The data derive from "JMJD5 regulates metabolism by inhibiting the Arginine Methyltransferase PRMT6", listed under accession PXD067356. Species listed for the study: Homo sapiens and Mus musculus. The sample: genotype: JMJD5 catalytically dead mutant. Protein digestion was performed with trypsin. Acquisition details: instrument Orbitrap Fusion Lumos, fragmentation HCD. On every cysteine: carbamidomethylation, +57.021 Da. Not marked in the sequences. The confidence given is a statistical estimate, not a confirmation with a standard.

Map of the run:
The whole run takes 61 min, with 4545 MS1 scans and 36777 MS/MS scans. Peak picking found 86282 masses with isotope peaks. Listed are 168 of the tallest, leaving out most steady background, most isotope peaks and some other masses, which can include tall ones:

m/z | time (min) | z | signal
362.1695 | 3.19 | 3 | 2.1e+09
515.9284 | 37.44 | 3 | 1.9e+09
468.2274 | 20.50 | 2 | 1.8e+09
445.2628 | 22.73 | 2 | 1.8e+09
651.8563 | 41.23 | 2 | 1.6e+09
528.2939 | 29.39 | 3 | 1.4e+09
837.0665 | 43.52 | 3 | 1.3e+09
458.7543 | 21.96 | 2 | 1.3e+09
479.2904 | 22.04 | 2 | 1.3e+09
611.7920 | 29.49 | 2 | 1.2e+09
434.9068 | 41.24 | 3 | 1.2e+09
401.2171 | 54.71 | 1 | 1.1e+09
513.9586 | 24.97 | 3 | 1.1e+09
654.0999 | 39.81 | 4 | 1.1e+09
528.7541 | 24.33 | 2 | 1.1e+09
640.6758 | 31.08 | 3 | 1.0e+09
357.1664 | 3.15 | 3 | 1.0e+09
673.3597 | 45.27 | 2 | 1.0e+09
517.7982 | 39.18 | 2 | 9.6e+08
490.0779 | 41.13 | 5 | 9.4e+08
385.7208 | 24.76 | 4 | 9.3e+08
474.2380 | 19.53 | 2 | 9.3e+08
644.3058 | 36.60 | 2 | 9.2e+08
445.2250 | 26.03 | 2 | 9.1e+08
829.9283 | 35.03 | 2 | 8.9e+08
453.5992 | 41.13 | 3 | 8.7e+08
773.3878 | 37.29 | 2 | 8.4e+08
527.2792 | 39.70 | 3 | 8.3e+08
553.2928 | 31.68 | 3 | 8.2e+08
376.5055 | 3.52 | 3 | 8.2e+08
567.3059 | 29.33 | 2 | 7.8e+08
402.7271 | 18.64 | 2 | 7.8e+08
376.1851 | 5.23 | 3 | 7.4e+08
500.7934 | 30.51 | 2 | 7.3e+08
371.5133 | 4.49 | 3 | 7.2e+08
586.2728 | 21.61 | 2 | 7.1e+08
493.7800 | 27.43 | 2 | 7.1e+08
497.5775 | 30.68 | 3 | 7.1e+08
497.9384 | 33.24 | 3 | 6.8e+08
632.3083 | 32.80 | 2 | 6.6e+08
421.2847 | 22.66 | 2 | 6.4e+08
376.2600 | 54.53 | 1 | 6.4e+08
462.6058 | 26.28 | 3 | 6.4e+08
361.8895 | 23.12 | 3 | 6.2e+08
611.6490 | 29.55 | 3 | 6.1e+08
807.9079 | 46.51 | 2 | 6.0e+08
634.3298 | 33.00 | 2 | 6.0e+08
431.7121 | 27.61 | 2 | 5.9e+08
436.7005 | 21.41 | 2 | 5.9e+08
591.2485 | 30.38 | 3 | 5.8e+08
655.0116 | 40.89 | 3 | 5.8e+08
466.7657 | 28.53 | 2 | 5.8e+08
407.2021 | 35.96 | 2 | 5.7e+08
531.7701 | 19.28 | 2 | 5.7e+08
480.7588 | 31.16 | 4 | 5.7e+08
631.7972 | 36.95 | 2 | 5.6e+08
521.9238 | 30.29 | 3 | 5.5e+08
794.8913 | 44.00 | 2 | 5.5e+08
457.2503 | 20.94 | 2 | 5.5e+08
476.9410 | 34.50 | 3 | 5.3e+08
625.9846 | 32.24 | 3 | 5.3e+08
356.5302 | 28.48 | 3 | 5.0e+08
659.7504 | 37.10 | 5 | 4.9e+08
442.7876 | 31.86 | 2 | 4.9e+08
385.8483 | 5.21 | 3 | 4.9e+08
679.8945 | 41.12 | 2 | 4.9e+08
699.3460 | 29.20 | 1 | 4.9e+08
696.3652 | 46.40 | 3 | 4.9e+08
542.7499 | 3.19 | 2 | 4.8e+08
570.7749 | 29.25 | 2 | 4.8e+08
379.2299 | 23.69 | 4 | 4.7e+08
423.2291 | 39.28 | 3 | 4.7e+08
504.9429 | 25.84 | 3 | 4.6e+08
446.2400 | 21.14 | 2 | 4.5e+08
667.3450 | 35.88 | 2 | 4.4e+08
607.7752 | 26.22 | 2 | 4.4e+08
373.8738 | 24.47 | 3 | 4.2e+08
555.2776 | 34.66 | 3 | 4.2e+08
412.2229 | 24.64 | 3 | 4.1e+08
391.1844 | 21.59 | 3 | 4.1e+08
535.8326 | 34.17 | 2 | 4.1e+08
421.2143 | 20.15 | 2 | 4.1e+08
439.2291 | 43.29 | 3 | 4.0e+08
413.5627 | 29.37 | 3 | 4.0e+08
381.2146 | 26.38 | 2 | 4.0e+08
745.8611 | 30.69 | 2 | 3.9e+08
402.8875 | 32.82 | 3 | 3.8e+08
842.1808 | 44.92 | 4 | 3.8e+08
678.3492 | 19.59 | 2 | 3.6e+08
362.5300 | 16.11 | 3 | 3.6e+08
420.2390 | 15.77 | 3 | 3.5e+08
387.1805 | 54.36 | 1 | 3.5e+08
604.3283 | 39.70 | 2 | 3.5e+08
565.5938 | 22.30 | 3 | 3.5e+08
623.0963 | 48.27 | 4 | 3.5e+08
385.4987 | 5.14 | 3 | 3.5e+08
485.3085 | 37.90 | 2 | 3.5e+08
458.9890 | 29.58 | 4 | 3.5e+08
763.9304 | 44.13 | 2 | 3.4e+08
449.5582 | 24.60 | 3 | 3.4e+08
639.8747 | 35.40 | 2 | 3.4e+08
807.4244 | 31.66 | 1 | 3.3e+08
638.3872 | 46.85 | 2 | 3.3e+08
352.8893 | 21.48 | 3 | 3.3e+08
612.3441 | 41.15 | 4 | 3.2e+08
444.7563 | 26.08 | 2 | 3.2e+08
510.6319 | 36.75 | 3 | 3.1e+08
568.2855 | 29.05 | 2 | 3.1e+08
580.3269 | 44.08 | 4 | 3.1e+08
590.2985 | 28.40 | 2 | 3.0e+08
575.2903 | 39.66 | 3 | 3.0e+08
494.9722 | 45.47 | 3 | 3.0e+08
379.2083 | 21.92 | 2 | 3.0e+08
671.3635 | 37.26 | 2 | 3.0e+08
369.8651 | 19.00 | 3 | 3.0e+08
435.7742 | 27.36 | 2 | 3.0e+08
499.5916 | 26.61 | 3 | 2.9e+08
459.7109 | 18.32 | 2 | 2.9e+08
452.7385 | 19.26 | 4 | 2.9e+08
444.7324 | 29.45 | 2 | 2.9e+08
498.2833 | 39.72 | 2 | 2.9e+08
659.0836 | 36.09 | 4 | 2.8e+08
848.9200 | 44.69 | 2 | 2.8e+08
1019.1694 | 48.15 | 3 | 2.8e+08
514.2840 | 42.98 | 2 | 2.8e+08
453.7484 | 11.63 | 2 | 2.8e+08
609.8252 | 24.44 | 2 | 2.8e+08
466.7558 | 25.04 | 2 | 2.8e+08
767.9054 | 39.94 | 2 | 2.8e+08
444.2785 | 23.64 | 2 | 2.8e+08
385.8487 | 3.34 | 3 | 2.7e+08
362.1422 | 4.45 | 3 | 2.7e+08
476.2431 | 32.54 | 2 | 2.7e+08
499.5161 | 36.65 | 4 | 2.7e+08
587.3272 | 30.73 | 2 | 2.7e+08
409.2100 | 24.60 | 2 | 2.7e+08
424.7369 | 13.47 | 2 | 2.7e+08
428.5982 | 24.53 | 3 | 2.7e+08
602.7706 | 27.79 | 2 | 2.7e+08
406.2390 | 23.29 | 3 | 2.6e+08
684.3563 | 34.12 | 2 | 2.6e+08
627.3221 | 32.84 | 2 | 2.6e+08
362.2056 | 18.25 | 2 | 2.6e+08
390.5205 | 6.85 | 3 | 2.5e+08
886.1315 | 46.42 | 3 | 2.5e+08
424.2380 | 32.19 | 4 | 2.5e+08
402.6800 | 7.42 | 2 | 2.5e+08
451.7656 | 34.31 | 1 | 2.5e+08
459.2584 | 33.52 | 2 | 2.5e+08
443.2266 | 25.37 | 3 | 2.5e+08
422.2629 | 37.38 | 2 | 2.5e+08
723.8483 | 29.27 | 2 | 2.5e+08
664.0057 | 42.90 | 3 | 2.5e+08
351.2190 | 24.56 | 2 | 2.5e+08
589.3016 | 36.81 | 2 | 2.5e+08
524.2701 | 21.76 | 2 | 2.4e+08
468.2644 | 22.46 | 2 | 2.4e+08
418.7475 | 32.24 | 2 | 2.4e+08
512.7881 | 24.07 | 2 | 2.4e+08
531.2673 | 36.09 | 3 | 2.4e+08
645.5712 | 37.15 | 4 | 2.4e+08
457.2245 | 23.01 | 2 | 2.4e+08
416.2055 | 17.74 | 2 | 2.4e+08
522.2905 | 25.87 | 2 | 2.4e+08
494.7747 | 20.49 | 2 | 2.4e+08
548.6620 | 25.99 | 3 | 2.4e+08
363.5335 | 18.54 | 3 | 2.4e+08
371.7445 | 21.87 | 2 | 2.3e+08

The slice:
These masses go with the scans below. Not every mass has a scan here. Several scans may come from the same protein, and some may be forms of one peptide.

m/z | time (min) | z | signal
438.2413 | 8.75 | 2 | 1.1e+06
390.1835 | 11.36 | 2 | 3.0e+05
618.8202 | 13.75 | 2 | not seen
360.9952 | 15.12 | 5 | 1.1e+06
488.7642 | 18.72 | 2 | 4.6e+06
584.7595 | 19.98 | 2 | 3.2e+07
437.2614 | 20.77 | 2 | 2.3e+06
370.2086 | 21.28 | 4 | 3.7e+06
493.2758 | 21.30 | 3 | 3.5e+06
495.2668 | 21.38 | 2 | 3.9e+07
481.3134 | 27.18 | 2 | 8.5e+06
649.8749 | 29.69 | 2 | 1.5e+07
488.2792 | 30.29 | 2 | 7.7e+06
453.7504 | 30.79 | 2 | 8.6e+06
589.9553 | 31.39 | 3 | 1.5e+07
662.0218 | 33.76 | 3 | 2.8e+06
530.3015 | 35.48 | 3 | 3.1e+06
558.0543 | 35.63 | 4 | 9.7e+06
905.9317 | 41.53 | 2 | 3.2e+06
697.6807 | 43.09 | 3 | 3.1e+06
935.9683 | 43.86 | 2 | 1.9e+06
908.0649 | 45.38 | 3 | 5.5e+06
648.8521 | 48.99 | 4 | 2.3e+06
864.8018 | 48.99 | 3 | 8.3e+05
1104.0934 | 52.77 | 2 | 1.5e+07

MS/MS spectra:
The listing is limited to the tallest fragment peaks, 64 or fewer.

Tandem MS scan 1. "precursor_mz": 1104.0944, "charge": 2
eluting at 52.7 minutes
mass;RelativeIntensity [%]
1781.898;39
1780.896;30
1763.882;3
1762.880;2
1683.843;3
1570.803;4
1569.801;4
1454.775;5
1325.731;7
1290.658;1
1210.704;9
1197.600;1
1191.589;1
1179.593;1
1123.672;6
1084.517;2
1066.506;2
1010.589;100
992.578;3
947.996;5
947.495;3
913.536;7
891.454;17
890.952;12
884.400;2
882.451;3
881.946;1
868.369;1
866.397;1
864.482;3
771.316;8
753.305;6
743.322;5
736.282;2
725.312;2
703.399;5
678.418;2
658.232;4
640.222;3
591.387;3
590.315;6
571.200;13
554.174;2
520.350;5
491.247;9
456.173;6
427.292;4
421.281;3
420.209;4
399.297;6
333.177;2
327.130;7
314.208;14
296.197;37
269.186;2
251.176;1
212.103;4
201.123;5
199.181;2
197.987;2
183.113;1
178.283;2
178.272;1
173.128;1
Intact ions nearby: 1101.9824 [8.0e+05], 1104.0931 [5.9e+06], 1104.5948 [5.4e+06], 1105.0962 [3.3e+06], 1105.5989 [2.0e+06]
Ions assigned: 333.177 y3, 420.209 y4, 491.247 y5, 590.315 y6, 703.399 y7, 913.536 y9, 1010.589 y10, 1123.672 y11, 1210.704 y12, 1325.731 y13, 1454.775 y14, 1569.801 y15, 1683.843 y16, 1780.896 y17, 890.952 y17++, 947.495 y18++, 201.123 b2, 314.208 b3, 427.292 b4, 882.451 b8, 1084.517 b10, 1197.600 b11, 992.578 y10-H2O, 1762.880 y17-H2O, 1763.882 y17-NH3, 881.946 y17-H2O++, 183.113 b2-H2O, 296.197 b3-H2O, 1066.506 b10-H2O, 1179.593 b11-H2O, 173.128 a2, 399.297 a4, 212.103 internal PN, 327.130 internal PND, 421.281 internal LPPL, 456.173 internal PNDE, 520.350 internal PPLLV, 571.200 internal PNDED, 591.387 internal PPLLVA, 658.232 internal PNDEDS, 891.454 y17++ M+1, 947.996 y18++ M+1, 1570.803 y15 M+1, 1781.898 y17 M+1
Interpretation: ISLLPNDEDSLPPLLVASGEK
Probability: 99%
From: Zinc finger FYVE domain-containing protein 16 (ZFYVE16, Q7Z3T8)

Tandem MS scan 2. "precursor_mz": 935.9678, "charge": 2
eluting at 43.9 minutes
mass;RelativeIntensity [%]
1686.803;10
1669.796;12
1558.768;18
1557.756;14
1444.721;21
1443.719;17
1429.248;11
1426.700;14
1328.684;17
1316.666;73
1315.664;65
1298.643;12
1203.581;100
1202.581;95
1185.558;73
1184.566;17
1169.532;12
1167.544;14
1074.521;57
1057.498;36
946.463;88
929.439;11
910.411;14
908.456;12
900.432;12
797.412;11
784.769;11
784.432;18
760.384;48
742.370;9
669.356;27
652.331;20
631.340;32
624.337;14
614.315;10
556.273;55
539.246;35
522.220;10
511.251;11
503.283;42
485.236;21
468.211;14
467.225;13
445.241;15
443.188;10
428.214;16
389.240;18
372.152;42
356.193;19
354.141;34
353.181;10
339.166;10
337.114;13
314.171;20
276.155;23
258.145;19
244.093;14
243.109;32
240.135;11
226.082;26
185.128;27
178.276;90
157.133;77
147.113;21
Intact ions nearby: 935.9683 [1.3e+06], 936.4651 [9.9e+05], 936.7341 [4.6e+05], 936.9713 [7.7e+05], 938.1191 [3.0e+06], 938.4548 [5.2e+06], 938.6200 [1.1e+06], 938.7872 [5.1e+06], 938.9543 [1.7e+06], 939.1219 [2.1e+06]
Ions assigned: 147.113 y1, 276.155 y2, 389.240 y3, 503.283 y4, 631.340 y5, 760.384 y6, 946.463 y7, 1074.521 y8, 1202.581 y9, 1315.664 y10, 1443.719 y11, 1557.756 y12, 1686.803 y13, 185.128 b2, 314.171 b3, 428.214 b4, 556.273 b5, 669.356 b6, 797.412 b7, 258.145 y2-H2O, 614.315 y5-NH3, 742.370 y6-H2O, 929.439 y7-NH3, 1057.498 y8-NH3, 1184.566 y9-H2O, 1185.558 y9-NH3, 1298.643 y10-NH3, 1426.700 y11-NH3, 1669.796 y13-NH3, 539.246 b5-NH3, 652.331 b6-NH3, 157.133 a2, 226.082 internal EN-H2O, 243.109 internal NQ, 244.093 internal EN, 354.141 internal ENQ-H2O, 356.193 internal NQI, 372.152 internal ENQ, 485.236 internal IENQ, 1203.581 y9 M+1, 1316.666 y10 M+1, 1444.721 y11 M+1, 1558.768 y12 M+1
Interpretation: AIENQIQQWEQNLEK
Probability: 99%
From: Rho guanine nucleotide exchange factor TIAM2 (TIAM2, Q8IVF5)

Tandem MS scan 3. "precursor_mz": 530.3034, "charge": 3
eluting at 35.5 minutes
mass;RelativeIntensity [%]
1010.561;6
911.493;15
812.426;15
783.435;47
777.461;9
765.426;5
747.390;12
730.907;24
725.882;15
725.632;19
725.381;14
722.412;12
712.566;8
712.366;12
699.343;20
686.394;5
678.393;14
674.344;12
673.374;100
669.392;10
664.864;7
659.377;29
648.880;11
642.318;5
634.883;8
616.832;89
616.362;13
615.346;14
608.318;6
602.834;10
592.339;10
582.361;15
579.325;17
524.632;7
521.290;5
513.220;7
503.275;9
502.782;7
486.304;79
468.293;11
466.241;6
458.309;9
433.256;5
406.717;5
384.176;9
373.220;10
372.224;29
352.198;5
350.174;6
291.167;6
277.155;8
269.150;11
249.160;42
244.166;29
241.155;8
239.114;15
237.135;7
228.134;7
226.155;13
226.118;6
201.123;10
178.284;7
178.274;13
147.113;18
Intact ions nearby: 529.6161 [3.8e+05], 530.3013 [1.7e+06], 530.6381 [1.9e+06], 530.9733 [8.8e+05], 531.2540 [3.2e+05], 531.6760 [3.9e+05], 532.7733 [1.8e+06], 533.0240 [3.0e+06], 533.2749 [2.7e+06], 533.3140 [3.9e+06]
Ions assigned: 147.113 y1, 244.166 y2, 503.275 b4, 616.362 b5, 616.832 b10++, 673.374 b11++, 226.155 y2-H2O, 608.318 b10-NH3++, 664.864 b11-NH3++, 524.632 precursor-NH3+++
Interpretation: RFQAIISRMELPK
Probability: 75%
Runners-up: none of these 25%
From: Cryptochrome-2 (CRY2, Q49AN0), if the peptide is right

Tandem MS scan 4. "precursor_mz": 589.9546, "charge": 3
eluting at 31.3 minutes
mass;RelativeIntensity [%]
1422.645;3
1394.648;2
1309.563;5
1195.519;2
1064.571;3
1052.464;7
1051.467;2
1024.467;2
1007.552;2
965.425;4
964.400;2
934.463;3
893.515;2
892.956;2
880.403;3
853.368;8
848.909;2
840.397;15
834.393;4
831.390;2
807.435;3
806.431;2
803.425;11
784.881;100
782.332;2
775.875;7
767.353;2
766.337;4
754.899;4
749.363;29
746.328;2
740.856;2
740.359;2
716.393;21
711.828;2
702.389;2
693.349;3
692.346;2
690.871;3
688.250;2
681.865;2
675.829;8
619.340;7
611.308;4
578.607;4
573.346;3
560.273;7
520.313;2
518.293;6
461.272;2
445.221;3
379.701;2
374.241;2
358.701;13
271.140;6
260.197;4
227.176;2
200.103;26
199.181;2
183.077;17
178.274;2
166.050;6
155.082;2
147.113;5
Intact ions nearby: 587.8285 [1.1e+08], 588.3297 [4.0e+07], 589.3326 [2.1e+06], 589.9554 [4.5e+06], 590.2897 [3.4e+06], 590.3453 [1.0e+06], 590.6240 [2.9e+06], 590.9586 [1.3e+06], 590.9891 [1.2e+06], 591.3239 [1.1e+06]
Ions assigned: 147.113 y1, 260.197 y2, 374.241 y3, 461.272 y4, 518.293 y5, 619.340 y6, 716.393 y7, 358.701 y7++, 803.425 y8, 934.463 y9, 611.308 y11++, 675.829 y12++, 749.363 y13++, 784.881 y14++, 848.909 y15++, 200.103 b2, 271.140 b3, 834.393 b7, 965.425 b8, 1052.464 b9, 740.359 y13-H2O++, 740.856 y13-NH3++, 775.875 y14-H2O++, 840.397 y15-NH3++, 183.077 b2-NH3, 746.328 b14-NH3++, 1024.467 a9
Interpretation: AQAFERMMSPTGSNLK
Probability: 99%
From: Zinc finger FYVE domain-containing protein 16 (ZFYVE16, Q7Z3T8)

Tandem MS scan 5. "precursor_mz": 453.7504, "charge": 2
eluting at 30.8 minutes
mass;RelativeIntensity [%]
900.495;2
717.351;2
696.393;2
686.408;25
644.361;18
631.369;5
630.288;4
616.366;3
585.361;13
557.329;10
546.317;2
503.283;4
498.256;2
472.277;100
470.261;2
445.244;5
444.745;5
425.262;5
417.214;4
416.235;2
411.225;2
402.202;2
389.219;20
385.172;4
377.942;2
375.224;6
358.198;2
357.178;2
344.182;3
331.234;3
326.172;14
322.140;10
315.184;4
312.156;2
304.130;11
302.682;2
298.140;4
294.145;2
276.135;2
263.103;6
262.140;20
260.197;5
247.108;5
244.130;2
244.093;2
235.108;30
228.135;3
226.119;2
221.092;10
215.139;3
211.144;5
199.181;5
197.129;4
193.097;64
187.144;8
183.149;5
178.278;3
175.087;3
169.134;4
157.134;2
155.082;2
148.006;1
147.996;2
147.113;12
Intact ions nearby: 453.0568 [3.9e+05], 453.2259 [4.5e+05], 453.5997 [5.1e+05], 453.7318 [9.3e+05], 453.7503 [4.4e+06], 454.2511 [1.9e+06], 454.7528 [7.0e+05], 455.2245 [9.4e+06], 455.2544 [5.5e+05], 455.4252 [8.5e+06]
Ions assigned: 147.113 y1, 262.140 y2, 375.224 y3, 472.277 y4, 585.361 y5, 686.408 y6, 221.092 b2, 322.140 b3, 244.130 y2-H2O, 358.198 y3-NH3, 416.235 y7-H2O++, 304.130 b3-H2O, 417.214 b4-H2O, 193.097 a2, 294.145 a3, 444.745 precursor-H2O++, 183.149 internal IP-CO, 187.144 internal TI-CO, 197.129 internal TI-H2O, 211.144 internal IP, 215.139 internal TI, 326.172 internal PLD, 445.244 precursor-H2O++ M+1
Interpretation: GYTIPLDK
Probability: 50%
Runners-up: GYTIPIDK 50%
These differ only by I and L, which have the same mass.
From: SNW domain-containing protein 1 (SNW1, Q13573)

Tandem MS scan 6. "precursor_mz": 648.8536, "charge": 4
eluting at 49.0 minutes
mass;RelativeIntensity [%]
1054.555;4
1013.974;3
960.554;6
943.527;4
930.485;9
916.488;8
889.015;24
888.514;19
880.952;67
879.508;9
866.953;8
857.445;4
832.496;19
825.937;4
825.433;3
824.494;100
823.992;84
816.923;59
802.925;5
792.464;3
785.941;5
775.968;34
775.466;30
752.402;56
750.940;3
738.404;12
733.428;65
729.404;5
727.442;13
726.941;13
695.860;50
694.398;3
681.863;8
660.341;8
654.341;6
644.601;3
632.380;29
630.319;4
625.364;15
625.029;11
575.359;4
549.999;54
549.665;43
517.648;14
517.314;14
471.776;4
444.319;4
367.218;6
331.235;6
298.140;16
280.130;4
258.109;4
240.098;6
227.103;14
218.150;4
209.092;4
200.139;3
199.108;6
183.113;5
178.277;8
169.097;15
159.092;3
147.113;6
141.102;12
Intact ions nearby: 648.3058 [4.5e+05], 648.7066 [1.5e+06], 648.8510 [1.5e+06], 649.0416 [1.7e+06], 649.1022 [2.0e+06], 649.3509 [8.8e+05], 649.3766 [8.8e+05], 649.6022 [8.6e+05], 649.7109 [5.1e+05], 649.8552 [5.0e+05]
Ions assigned: 147.113 y1, 218.150 y2, 331.235 y3, 444.319 y4, 575.359 y5, 632.380 y6, 733.428 y7, 367.218 y7++, 832.496 y8, 960.554 y9, 660.341 b10++, 695.860 b11++, 752.402 b12++, 816.923 b13++, 880.952 b14++, 930.485 b15++, 654.341 b16+++, 200.139 y2-H2O, 943.527 y9-NH3, 471.776 y9-H2O++, 644.601 precursor-NH3++++
Interpretation: VRYLEEERPFAIEQVTGMLLAK
Probability: 99%
From: Heat shock 70 kDa protein 4L (HSPA4L, O95757)

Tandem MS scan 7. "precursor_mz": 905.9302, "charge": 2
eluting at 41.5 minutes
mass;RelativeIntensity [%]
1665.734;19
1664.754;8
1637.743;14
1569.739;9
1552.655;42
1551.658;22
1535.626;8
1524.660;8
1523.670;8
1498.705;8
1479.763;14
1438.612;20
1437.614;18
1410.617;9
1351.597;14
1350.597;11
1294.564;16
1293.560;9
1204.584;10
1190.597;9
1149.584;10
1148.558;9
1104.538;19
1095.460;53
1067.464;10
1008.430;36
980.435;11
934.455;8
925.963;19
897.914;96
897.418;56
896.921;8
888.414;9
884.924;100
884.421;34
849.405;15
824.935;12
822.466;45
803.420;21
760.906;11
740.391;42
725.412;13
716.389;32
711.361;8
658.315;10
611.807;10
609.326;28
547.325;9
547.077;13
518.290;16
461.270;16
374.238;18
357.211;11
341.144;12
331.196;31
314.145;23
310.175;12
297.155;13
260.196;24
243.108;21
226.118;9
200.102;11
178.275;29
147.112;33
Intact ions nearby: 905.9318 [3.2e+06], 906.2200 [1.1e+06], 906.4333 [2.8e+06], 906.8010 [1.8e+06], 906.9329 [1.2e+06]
Against scan 4, the neutral mass is about 43.00 Da heavier. Shared peaks include scan 4's y1, y2, y3, y4, y5, y7, y8 and y9. Shifted by that mass: that scan's b2 to 243.108, b3 to 314.145, b8 to 1008.430, b9 to 1095.460.
Ions assigned: 147.112 y1, 260.196 y2, 374.238 y3, 461.270 y4, 518.290 y5, 716.389 y7, 803.420 y8, 934.455 y9, 243.108 b2, 314.145 b3, 1008.430 b8, 1095.460 b9, 1293.560 b11, 1350.597 b12, 1437.614 b13, 1551.658 b14, 1664.754 b15, 357.211 y3-NH3, 1204.584 y11-NH3, 980.435 a8, 1067.464 a9, 1523.670 a14, 896.921 precursor-H2O++, 897.418 precursor-NH3++, 897.914 precursor-NH3++ M+1, 1351.597 b12 M+1, 1438.612 b13 M+1
Interpretation: [Carbamyl]-AQAFERMMSPTGSNLK
Probability: 85%
Runners-up: none of these 15%
From: Zinc finger FYVE domain-containing protein 16 (ZFYVE16, Q7Z3T8)

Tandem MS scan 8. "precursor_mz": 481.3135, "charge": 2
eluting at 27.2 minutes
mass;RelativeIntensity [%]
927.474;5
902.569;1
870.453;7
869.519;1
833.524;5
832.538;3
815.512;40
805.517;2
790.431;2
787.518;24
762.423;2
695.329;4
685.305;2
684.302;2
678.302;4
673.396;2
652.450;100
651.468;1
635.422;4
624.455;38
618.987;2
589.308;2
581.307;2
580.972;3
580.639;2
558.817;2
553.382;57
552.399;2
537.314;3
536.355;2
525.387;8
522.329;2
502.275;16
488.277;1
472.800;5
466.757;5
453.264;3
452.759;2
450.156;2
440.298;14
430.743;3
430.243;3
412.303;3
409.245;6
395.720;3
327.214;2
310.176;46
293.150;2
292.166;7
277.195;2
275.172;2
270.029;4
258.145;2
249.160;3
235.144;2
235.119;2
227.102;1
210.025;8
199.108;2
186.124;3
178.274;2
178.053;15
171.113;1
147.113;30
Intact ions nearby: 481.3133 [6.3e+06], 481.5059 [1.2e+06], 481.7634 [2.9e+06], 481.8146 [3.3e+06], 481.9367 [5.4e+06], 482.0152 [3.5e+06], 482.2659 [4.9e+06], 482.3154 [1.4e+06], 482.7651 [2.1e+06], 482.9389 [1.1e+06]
Ions assigned: 147.113 y1, 310.176 y2, 409.245 y3, 522.329 y4, 805.517 y7, 327.214 b3, 440.298 b4, 553.382 b5, 277.195 b5++, 652.450 b6, 815.512 b7, 292.166 y2-H2O, 293.150 y2-NH3, 536.355 b5-NH3, 412.303 a4, 525.387 a5, 624.455 a6, 787.518 a7, 472.800 precursor-NH3++, 171.113 internal AV
Interpretation: RAVILVYK
Probability: 99%
From: Rho guanine nucleotide exchange factor TIAM2 (TIAM2, Q8IVF5)

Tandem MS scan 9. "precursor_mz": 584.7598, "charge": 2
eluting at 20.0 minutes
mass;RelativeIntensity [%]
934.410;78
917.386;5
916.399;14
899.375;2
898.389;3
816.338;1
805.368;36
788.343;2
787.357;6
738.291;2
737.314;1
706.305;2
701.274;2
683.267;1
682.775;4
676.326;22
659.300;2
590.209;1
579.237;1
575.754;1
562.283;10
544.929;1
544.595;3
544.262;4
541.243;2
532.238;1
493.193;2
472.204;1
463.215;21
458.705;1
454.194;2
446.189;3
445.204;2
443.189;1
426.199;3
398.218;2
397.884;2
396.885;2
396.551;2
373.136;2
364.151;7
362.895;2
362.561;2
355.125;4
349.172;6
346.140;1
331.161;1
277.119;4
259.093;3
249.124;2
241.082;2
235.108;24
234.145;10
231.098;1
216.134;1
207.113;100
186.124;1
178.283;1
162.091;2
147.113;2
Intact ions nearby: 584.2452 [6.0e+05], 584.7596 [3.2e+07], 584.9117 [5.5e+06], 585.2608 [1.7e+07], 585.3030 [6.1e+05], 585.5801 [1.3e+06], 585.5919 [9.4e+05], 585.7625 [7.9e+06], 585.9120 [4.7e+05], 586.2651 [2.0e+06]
Ions assigned: 147.113 y1, 234.145 y2, 349.172 y3, 463.215 y4, 562.283 y5, 676.326 y6, 805.368 y7, 934.410 y8, 541.243 y9++, 235.108 b2, 364.151 b3, 493.193 b4, 706.305 b6, 216.134 y2-H2O, 331.161 y3-H2O, 445.204 y4-H2O, 446.189 y4-NH3, 659.300 y6-NH3, 787.357 y7-H2O, 788.343 y7-NH3, 916.399 y8-H2O, 917.386 y8-NH3, 458.705 y8-H2O++, 532.238 y9-H2O++, 346.140 b3-H2O, 590.209 b5-NH3, 207.113 a2, 575.754 precursor-H2O++, 231.098 internal EE-CO, 241.082 internal EE-H2O, 249.124 internal FE-CO, 259.093 internal EE, 277.119 internal FE, 355.125 internal EEN-H2O, 373.136 internal EEN, 443.189 internal NVND, 472.204 internal EENV
Interpretation: SFEENVNDSK
Probability: 99%
From: Zinc finger FYVE domain-containing protein 16 (ZFYVE16, Q7Z3T8)

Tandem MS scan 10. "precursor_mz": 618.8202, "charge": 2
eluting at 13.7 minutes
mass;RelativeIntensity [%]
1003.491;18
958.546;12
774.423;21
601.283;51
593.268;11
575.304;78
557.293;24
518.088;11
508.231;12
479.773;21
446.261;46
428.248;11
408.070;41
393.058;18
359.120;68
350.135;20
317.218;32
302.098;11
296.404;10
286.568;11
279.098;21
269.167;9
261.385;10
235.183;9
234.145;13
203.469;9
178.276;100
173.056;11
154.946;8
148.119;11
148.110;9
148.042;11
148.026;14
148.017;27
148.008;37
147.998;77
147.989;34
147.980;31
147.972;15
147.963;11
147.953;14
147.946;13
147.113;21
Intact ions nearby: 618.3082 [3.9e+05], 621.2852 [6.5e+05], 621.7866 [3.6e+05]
Ions assigned: 147.113 y1, 234.145 y2, 774.423 y7, 958.546 y9, 479.773 y9++, 279.098 b2, 350.135 b3, 1003.491 b9
Interpretation: YDAIARQGQSK
Probability: 90%
From: SNW domain-containing protein 1 (SNW1, Q13573)

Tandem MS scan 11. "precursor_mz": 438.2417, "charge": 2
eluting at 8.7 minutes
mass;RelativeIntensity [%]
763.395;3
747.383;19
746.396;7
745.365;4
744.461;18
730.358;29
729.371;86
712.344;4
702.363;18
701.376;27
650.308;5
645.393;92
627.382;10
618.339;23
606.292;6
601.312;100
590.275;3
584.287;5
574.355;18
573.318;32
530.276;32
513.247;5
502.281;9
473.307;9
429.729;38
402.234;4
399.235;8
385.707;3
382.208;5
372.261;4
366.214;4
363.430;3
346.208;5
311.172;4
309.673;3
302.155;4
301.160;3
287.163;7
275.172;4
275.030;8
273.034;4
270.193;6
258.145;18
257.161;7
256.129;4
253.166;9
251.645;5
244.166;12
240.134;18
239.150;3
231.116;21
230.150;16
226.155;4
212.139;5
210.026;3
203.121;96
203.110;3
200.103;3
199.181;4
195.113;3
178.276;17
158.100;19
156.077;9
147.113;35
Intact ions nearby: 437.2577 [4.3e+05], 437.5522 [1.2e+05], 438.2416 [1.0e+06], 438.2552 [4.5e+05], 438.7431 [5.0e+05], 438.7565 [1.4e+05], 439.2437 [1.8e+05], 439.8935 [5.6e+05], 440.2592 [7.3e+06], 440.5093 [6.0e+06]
Ions assigned: 147.113 y1, 275.172 y2, 346.208 y3, 606.292 y5, 270.193 b2, 399.235 b3, 530.276 b4, 601.312 b5, 301.160 b5++, 729.371 b6, 257.161 y2-H2O, 258.145 y2-NH3, 745.365 y6-NH3, 253.166 b2-NH3, 382.208 b3-NH3, 513.247 b4-NH3, 584.287 b5-NH3, 712.344 b6-NH3, 502.281 a4, 573.318 a5, 701.376 a6, 429.729 precursor-NH3++
Interpretation: LREMAQK
Probability: 99%
From: SNW domain-containing protein 1 (SNW1, Q13573)
Probable second peptide in the scan: MVATTKPK (2+, m/z 438.26): 231.116 b2, 244.166 y2, 302.155 b3, 372.261 y3, 473.307 y4, 574.355 y5, 645.393 y6, 744.461 y7

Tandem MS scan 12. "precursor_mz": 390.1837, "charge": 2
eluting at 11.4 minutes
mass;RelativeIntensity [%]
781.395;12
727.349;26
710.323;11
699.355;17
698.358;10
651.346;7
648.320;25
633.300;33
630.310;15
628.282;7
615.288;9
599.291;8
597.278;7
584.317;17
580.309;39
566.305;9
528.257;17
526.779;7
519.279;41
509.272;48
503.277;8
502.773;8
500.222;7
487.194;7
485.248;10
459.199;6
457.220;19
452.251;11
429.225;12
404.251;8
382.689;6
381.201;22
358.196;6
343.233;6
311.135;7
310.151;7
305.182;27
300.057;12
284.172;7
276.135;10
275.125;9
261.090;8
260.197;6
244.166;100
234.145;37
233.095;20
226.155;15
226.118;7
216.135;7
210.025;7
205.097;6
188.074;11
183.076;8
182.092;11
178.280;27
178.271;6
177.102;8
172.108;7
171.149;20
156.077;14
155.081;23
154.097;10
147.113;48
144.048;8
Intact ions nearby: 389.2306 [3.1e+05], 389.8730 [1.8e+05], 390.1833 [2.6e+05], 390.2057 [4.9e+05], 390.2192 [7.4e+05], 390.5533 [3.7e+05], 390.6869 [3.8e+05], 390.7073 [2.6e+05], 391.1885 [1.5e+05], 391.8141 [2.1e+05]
Ions assigned: 147.113 y1, 244.166 y2, 519.279 y5, 648.320 y6, 261.090 b2, 226.155 y2-H2O, 630.310 y6-H2O, 233.095 a2
Interpretation: MESTSPK
Probability: 80%
Runners-up: none of these 20%
From: Lysine-specific demethylase 5C (Kdm5c, P41230, Mus musculus), if the peptide is right
Probable second peptide in the scan: QAAGFASK (2+, m/z 390.21): 234.145 y2, 305.182 y3, 452.251 y4, 509.272 y5, 580.309 y6, 633.300 b7, 651.346 y7

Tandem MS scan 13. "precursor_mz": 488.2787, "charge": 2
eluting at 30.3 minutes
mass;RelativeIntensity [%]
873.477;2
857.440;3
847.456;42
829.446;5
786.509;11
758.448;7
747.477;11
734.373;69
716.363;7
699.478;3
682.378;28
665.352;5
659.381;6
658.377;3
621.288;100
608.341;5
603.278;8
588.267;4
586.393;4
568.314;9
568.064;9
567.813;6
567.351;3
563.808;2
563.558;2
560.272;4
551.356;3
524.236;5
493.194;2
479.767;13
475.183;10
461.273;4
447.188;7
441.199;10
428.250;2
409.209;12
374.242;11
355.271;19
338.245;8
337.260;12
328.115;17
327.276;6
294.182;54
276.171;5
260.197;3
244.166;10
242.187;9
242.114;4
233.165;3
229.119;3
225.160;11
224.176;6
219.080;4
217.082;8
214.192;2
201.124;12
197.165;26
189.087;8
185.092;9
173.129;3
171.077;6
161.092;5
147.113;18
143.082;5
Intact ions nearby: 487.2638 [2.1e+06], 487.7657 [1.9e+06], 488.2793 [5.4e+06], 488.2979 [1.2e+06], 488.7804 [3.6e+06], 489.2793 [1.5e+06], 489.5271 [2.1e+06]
Ions assigned: 147.113 y1, 294.182 y2, 409.209 y3, 524.236 y4, 621.288 y5, 734.373 y6, 847.456 y7, 242.187 b2, 355.271 b3, 567.351 b5, 682.378 b6, 829.446 b7, 276.171 y2-H2O, 603.278 y5-H2O, 716.363 y6-H2O, 224.176 b2-H2O, 225.160 b2-NH3, 337.260 b3-H2O, 338.245 b3-NH3, 665.352 b6-NH3, 214.192 a2, 327.276 a3, 479.767 precursor-NH3++, 328.115 internal PDD, 441.199 internal LPDD, 475.183 internal PDDF
Interpretation: KLLPDDFK
Probability: 99%
From: Zinc finger FYVE domain-containing protein 16 (ZFYVE16, Q7Z3T8)

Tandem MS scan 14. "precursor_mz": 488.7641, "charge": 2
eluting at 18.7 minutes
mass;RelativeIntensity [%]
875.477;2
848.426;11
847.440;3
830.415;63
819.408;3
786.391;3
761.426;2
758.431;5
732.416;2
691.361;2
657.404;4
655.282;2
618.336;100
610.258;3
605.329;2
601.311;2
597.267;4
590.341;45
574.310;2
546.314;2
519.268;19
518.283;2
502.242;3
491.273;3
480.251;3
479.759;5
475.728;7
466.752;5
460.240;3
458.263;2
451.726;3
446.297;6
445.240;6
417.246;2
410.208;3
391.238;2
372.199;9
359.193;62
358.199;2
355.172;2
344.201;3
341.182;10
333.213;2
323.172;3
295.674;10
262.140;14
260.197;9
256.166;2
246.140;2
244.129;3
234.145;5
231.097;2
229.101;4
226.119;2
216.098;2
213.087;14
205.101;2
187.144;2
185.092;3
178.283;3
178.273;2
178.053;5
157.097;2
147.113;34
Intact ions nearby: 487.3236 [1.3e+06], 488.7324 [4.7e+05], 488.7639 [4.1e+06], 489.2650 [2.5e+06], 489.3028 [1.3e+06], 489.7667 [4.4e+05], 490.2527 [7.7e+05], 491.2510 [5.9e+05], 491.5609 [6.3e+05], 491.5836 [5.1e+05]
Ions assigned: 147.113 y1, 262.140 y2, 359.193 y3, 458.263 y4, 605.329 y5, 761.426 y6, 875.477 y7, 216.098 b2, 372.199 b3, 519.268 b4, 618.336 b5, 358.199 b6++, 830.415 b7, 244.129 y2-H2O, 341.182 y3-H2O, 355.172 b3-NH3, 502.242 b4-NH3, 601.311 b5-NH3, 344.201 a3, 491.273 a4, 590.341 a5, 479.759 precursor-H2O++, 480.251 precursor-NH3++, 185.092 internal PD-CO, 213.087 internal PD
Interpretation: TNRFVPDK
Probability: 99%
From: SNW domain-containing protein 1 (SNW1, Q13573)

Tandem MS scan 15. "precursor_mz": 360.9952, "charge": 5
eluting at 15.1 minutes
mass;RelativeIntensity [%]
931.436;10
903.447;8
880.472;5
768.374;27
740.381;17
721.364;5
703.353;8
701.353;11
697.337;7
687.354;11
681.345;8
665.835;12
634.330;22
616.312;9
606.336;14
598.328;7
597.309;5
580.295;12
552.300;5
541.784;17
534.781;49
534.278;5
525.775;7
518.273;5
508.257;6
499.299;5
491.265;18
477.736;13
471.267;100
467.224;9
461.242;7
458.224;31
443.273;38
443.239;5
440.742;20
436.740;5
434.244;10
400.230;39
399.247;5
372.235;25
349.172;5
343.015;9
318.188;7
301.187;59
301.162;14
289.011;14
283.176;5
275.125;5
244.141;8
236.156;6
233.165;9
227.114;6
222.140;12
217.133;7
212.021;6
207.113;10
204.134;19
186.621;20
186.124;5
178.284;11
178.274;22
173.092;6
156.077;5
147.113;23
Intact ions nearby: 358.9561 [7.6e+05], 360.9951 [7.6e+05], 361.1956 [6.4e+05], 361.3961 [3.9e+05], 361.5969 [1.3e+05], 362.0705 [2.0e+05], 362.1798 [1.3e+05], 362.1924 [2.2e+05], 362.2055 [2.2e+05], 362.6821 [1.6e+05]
Ions assigned: 147.113 y1, 204.134 y2, 301.187 y3, 880.472 y8, 440.742 y8++, 491.265 y9++, 534.781 y10++, 616.312 y11++, 400.230 b4, 499.299 b5, 461.242 b9++, 186.124 y2-H2O, 283.176 y3-H2O, 525.775 y10-H2O++, 721.364 y14-NH3++, 372.235 a4, 301.162 internal SRG, 443.239 internal RTNA
Interpretation: VSRGVAYSTHRTNAPGK
Probability: 99%
From: Rho guanine nucleotide exchange factor TIAM2 (TIAM2, Q8IVF5)

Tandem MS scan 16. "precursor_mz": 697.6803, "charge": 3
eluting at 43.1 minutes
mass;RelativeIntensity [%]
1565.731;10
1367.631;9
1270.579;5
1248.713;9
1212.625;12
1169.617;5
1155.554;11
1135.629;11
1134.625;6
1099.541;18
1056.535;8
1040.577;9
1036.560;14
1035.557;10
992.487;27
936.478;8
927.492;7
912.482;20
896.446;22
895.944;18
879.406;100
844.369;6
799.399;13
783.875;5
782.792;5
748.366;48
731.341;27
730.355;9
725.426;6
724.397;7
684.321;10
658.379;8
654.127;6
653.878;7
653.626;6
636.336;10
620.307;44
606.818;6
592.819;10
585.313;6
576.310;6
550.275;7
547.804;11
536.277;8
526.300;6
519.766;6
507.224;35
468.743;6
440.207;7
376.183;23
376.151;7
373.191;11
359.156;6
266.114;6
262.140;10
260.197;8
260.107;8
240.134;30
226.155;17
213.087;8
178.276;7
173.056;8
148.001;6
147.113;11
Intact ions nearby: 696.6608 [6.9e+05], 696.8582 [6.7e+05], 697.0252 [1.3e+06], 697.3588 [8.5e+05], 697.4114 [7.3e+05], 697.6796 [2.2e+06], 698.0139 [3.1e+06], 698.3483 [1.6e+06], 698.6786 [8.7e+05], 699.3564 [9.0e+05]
Ions assigned: 147.113 y1, 262.140 y2, 376.183 y3, 507.224 y4, 620.307 y5, 748.366 y6, 879.406 y7, 440.207 y7++, 992.487 y8, 1155.554 y9, 1270.579 y10, 1367.631 y11, 684.321 y11++, 1565.731 y13, 895.944 y15++, 173.056 b1, 526.300 b4, 724.397 b6, 936.478 b8, 468.743 b8++, 1099.541 b9, 550.275 b9++, 1212.625 b10, 606.818 b10++, 359.156 y3-NH3, 730.355 y6-H2O, 731.341 y6-NH3, 213.087 internal PD, 226.155 internal KP, 260.107 internal MQ, 373.191 internal LMQ, 376.151 internal PDY, 636.336 internal PKPTPD, 896.446 y15++ M+1
Interpretation: [Carbamyl]-EKPKPTPDYLMQLMNDK
Probability: 85%
Runners-up: none of these 15%
From: KH domain-containing RNA-binding protein QKI (QKI, Q96PU8)

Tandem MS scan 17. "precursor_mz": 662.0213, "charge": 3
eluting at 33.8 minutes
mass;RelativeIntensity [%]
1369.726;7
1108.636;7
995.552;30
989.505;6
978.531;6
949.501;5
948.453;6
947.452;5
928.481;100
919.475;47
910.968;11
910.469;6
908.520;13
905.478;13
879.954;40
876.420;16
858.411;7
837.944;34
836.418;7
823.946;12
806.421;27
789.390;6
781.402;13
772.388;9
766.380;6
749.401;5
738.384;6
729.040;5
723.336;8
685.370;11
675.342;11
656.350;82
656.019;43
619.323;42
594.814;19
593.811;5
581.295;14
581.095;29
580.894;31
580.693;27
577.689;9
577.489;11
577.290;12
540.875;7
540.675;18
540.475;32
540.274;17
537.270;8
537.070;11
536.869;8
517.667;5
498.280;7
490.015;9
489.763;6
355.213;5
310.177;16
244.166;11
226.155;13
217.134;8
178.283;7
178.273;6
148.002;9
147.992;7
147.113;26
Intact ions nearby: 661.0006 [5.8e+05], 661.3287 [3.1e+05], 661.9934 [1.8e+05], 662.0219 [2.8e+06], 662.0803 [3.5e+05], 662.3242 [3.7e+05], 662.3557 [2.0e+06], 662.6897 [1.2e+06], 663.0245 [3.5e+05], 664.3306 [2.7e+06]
Ions assigned: 147.113 y1, 310.177 y2, 908.520 y7, 995.552 y8, 498.280 y8++, 1108.636 y9, 1369.726 y12, 685.370 y12++, 749.401 y13++, 806.421 y14++, 879.954 y15++, 928.481 y16++, 619.323 y16+++, 226.155 b2, 789.390 b7, 876.420 b8, 989.505 b9, 781.402 b14++, 837.944 b15++, 919.475 b16++, 978.531 y8-NH3, 489.763 y8-NH3++, 355.213 b3-H2O, 858.411 b8-H2O, 910.469 b16-H2O++, 910.968 b16-NH3++, 656.019 precursor-H2O+++, 656.350 precursor-NH3+++
Interpretation: KPFNQSSSLSSLRELYK
Probability: 99%
From: Rho guanine nucleotide exchange factor TIAM2 (TIAM2, Q8IVF5)

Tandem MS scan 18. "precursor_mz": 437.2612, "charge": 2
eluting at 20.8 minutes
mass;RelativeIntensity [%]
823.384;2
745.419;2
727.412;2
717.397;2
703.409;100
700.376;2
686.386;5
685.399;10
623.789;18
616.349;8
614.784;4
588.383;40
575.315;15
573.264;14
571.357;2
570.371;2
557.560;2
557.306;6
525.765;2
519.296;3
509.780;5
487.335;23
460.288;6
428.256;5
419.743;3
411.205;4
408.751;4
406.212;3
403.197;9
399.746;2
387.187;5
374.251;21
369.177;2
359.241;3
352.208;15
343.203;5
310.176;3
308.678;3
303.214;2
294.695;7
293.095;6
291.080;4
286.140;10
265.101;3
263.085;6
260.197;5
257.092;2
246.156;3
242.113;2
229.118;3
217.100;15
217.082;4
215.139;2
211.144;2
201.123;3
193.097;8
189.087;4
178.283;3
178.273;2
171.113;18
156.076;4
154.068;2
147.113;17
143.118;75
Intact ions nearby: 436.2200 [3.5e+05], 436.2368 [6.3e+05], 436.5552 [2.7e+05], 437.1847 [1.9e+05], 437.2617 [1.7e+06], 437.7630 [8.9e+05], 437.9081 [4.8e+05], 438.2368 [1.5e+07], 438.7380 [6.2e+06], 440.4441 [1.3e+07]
Ions assigned: 147.113 y1, 303.214 y2, 374.251 y3, 487.335 y4, 588.383 y5, 294.695 y5++, 703.409 y6, 352.208 y6++, 408.751 y7++, 171.113 b2, 286.140 b3, 387.187 b4, 727.412 b7, 570.371 y5-H2O, 571.357 y5-NH3, 685.399 y6-H2O, 686.386 y6-NH3, 343.203 y6-H2O++, 399.746 y7-H2O++, 369.177 b4-H2O, 143.118 a2, 428.256 precursor-H2O++, 189.087 internal DT-CO, 201.123 internal LD-CO, 215.139 internal TL, 217.082 internal DT, 229.118 internal LD
Interpretation: GLDTLARK
Probability: 99%
From: Rho guanine nucleotide exchange factor TIAM2 (TIAM2, Q8IVF5)

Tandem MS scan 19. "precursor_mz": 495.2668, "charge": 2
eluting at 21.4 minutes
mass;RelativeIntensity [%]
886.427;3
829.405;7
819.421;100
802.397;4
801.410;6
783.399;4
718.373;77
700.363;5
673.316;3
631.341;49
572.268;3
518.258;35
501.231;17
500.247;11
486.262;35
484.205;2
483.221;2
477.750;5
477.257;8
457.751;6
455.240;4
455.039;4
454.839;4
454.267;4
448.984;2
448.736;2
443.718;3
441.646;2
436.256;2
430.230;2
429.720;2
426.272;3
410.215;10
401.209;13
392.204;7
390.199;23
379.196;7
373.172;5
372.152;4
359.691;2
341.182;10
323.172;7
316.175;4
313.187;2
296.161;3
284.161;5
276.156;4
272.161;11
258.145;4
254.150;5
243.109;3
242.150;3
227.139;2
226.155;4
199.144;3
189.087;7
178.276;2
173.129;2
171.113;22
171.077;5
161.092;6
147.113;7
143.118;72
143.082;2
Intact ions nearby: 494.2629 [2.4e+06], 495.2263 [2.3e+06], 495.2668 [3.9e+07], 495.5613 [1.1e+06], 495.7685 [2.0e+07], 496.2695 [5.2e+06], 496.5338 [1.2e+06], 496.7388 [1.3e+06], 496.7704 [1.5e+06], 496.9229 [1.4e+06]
Ions assigned: 147.113 y1, 276.156 y2, 390.199 y3, 518.258 y4, 631.341 y5, 316.175 y5++, 718.373 y6, 359.691 y6++, 819.421 y7, 410.215 y7++, 171.113 b2, 272.161 b3, 258.145 y2-H2O, 373.172 y3-NH3, 500.247 y4-H2O, 501.231 y4-NH3, 700.363 y6-H2O, 801.410 y7-H2O, 802.397 y7-NH3, 401.209 y7-H2O++, 457.751 y8-H2O++, 254.150 b3-H2O, 341.182 b4-H2O, 454.267 b5-H2O, 143.118 a2, 486.262 precursor-H2O++, 161.092 internal TS-CO, 171.077 internal TS-H2O, 189.087 internal TS, 242.150 internal IQ, 243.109 internal QN, 372.152 internal QNE, 430.230 internal TSIQ
Interpretation: GLTSIQNEK
Probability: 99%
From: Zinc finger FYVE domain-containing protein 16 (ZFYVE16, Q7Z3T8)

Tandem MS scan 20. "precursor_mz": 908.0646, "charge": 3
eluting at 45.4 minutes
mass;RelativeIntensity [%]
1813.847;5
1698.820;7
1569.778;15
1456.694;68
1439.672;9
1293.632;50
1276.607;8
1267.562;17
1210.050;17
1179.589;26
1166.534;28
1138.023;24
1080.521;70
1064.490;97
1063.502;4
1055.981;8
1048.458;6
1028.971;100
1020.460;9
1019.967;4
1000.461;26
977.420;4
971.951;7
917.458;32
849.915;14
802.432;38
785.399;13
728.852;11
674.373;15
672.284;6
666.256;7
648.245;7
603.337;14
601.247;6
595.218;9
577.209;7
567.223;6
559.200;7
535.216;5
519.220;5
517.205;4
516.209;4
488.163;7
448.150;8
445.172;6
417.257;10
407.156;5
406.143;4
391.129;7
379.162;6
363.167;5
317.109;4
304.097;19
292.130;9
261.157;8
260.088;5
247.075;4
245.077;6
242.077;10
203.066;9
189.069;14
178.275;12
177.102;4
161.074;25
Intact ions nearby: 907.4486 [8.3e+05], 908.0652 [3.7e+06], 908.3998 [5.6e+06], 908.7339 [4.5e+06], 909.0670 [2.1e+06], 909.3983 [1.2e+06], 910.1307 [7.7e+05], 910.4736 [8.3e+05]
Ions assigned: 261.157 y3, 417.257 y4, 603.337 y5, 674.373 y6, 802.432 y7, 917.458 y8, 1080.521 y9, 1179.589 y10, 1293.632 y11, 1456.694 y12, 728.852 y12++, 1569.778 y13, 785.399 y13++, 1698.820 y14, 849.915 y14++, 1813.847 y15, 971.951 y16++, 1000.461 y17++, 1028.971 y18++, 1064.490 y19++, 1138.023 y20++, 1166.534 y21++, 1210.050 y22++, 1267.562 y23++, 189.069 b2, 304.097 b3, 391.129 b4, 448.150 b5, 595.218 b6, 666.256 b7, 1063.502 y9-NH3, 1276.607 y11-NH3, 1439.672 y12-NH3, 1019.967 y18-H2O++, 1020.460 y18-NH3++, 1055.981 y19-NH3++, 577.209 b6-H2O, 648.245 b7-H2O, 161.074 a2, 567.223 a6, 203.066 internal DS, 242.077 internal DSG-H2O, 245.077 internal ED, 247.075 internal MD, 260.088 internal DSG, 292.130 internal SGF, 363.167 internal SGFA, 407.156 internal YDQ
Interpretation: GMDSGFAGGEDEIYNVYDQAWRGGK
Probability: 99%
From: SNW domain-containing protein 1 (SNW1, Q13573)

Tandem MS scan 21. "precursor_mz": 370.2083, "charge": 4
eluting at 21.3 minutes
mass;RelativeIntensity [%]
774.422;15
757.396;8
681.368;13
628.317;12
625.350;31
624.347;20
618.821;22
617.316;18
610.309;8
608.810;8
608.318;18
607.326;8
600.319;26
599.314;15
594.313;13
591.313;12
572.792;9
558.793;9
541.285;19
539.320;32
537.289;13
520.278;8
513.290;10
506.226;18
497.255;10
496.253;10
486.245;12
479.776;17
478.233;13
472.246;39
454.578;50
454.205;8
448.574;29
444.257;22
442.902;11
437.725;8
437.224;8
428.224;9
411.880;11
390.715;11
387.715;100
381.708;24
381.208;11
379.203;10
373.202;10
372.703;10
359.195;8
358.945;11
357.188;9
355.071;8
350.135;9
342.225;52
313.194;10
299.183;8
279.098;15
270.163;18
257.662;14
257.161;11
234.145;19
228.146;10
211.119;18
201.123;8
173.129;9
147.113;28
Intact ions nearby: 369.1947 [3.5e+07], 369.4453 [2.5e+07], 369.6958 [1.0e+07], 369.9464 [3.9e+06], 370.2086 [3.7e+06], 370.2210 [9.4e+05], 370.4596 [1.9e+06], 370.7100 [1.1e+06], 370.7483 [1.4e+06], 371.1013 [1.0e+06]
Compared with scan 10, this peptide measures about 241.18 Da heavier. The peaks in common include scan 10's y1, y2, y7 and y9++. Moved by the same mass: scan 10's b2 to 520.278 (b4 here), b3 to 591.313 (b5 here).
Ions assigned: 147.113 y1, 234.145 y2, 774.422 y7, 387.715 y7++, 444.257 y8++, 479.776 y9++, 537.289 y10++, 618.821 y11++, 520.278 b4, 591.313 b5, 757.396 y7-NH3, 379.203 y7-NH3++, 610.309 y11-NH3++, 350.135 internal YDA, 478.233 internal KYDA
Interpretation: IKYDAIARQGQSK
Probability: 99%
From: SNW domain-containing protein 1 (SNW1, Q13573)

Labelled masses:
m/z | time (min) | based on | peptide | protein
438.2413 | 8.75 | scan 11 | LREMAQK | SNW1
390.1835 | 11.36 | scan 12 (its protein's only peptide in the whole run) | MESTSPK (uncertain) | Kdm5c, if the peptide is right (rests on one peptide)
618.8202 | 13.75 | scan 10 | YDAIARQGQSK | SNW1
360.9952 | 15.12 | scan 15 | VSRGVAYSTHRTNAPGK | TIAM2
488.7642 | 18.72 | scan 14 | TNRFVPDK | SNW1
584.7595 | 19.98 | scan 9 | SFEENVNDSK | ZFYVE16
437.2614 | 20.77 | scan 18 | GLDTLARK | TIAM2
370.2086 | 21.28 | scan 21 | IKYDAIARQGQSK | SNW1
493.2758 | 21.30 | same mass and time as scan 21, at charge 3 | IKYDAIARQGQSK | SNW1
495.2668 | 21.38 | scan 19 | GLTSIQNEK | ZFYVE16
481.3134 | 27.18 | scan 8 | RAVILVYK | TIAM2
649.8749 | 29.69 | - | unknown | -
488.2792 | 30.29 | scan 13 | KLLPDDFK | ZFYVE16
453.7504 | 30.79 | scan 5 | GYTIPLDK (I or L uncertain) | SNW1
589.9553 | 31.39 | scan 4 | AQAFERMMSPTGSNLK | ZFYVE16
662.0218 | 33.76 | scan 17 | KPFNQSSSLSSLRELYK | TIAM2
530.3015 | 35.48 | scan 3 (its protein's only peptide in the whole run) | RFQAIISRMELPK (uncertain) | CRY2, if the peptide is right (rests on one peptide)
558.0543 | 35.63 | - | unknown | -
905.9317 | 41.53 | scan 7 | [Carbamyl]-AQAFERMMSPTGSNLK | ZFYVE16
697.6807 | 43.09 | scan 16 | [Carbamyl]-EKPKPTPDYLMQLMNDK | QKI
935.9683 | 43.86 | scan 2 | AIENQIQQWEQNLEK | TIAM2
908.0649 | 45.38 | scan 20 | GMDSGFAGGEDEIYNVYDQAWRGGK | SNW1
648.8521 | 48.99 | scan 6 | VRYLEEERPFAIEQVTGMLLAK | HSPA4L
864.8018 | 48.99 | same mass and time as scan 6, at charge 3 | VRYLEEERPFAIEQVTGMLLAK | HSPA4L
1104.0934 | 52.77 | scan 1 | ISLLPNDEDSLPPLLVASGEK | ZFYVE16

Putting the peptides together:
- Scans 1, 4, 7, 9, 13 and 19: 5 peptides of Zinc finger FYVE domain-containing protein 16 (ZFYVE16, Q7Z3T8). These scans cover residues 87-95, 148-155, 549-558, 807-822 and 1012-1032 of its 1539 residues.
- Scans 2, 8, 15, 17 and 18: 5 peptides of Rho guanine nucleotide exchange factor TIAM2 (TIAM2, Q8IVF5). These scans cover residues 85-101, 288-304, 672-686, 770-777 and 1357-1364 of its 1701 residues.
- Scans 5, 10, 11, 14, 20 and 21: 6 peptides of SNW domain-containing protein 1 (SNW1, Q13573). These scans cover residues 96-108, 259-266, 324-330, 417-441 and 469-476 of its 536 residues.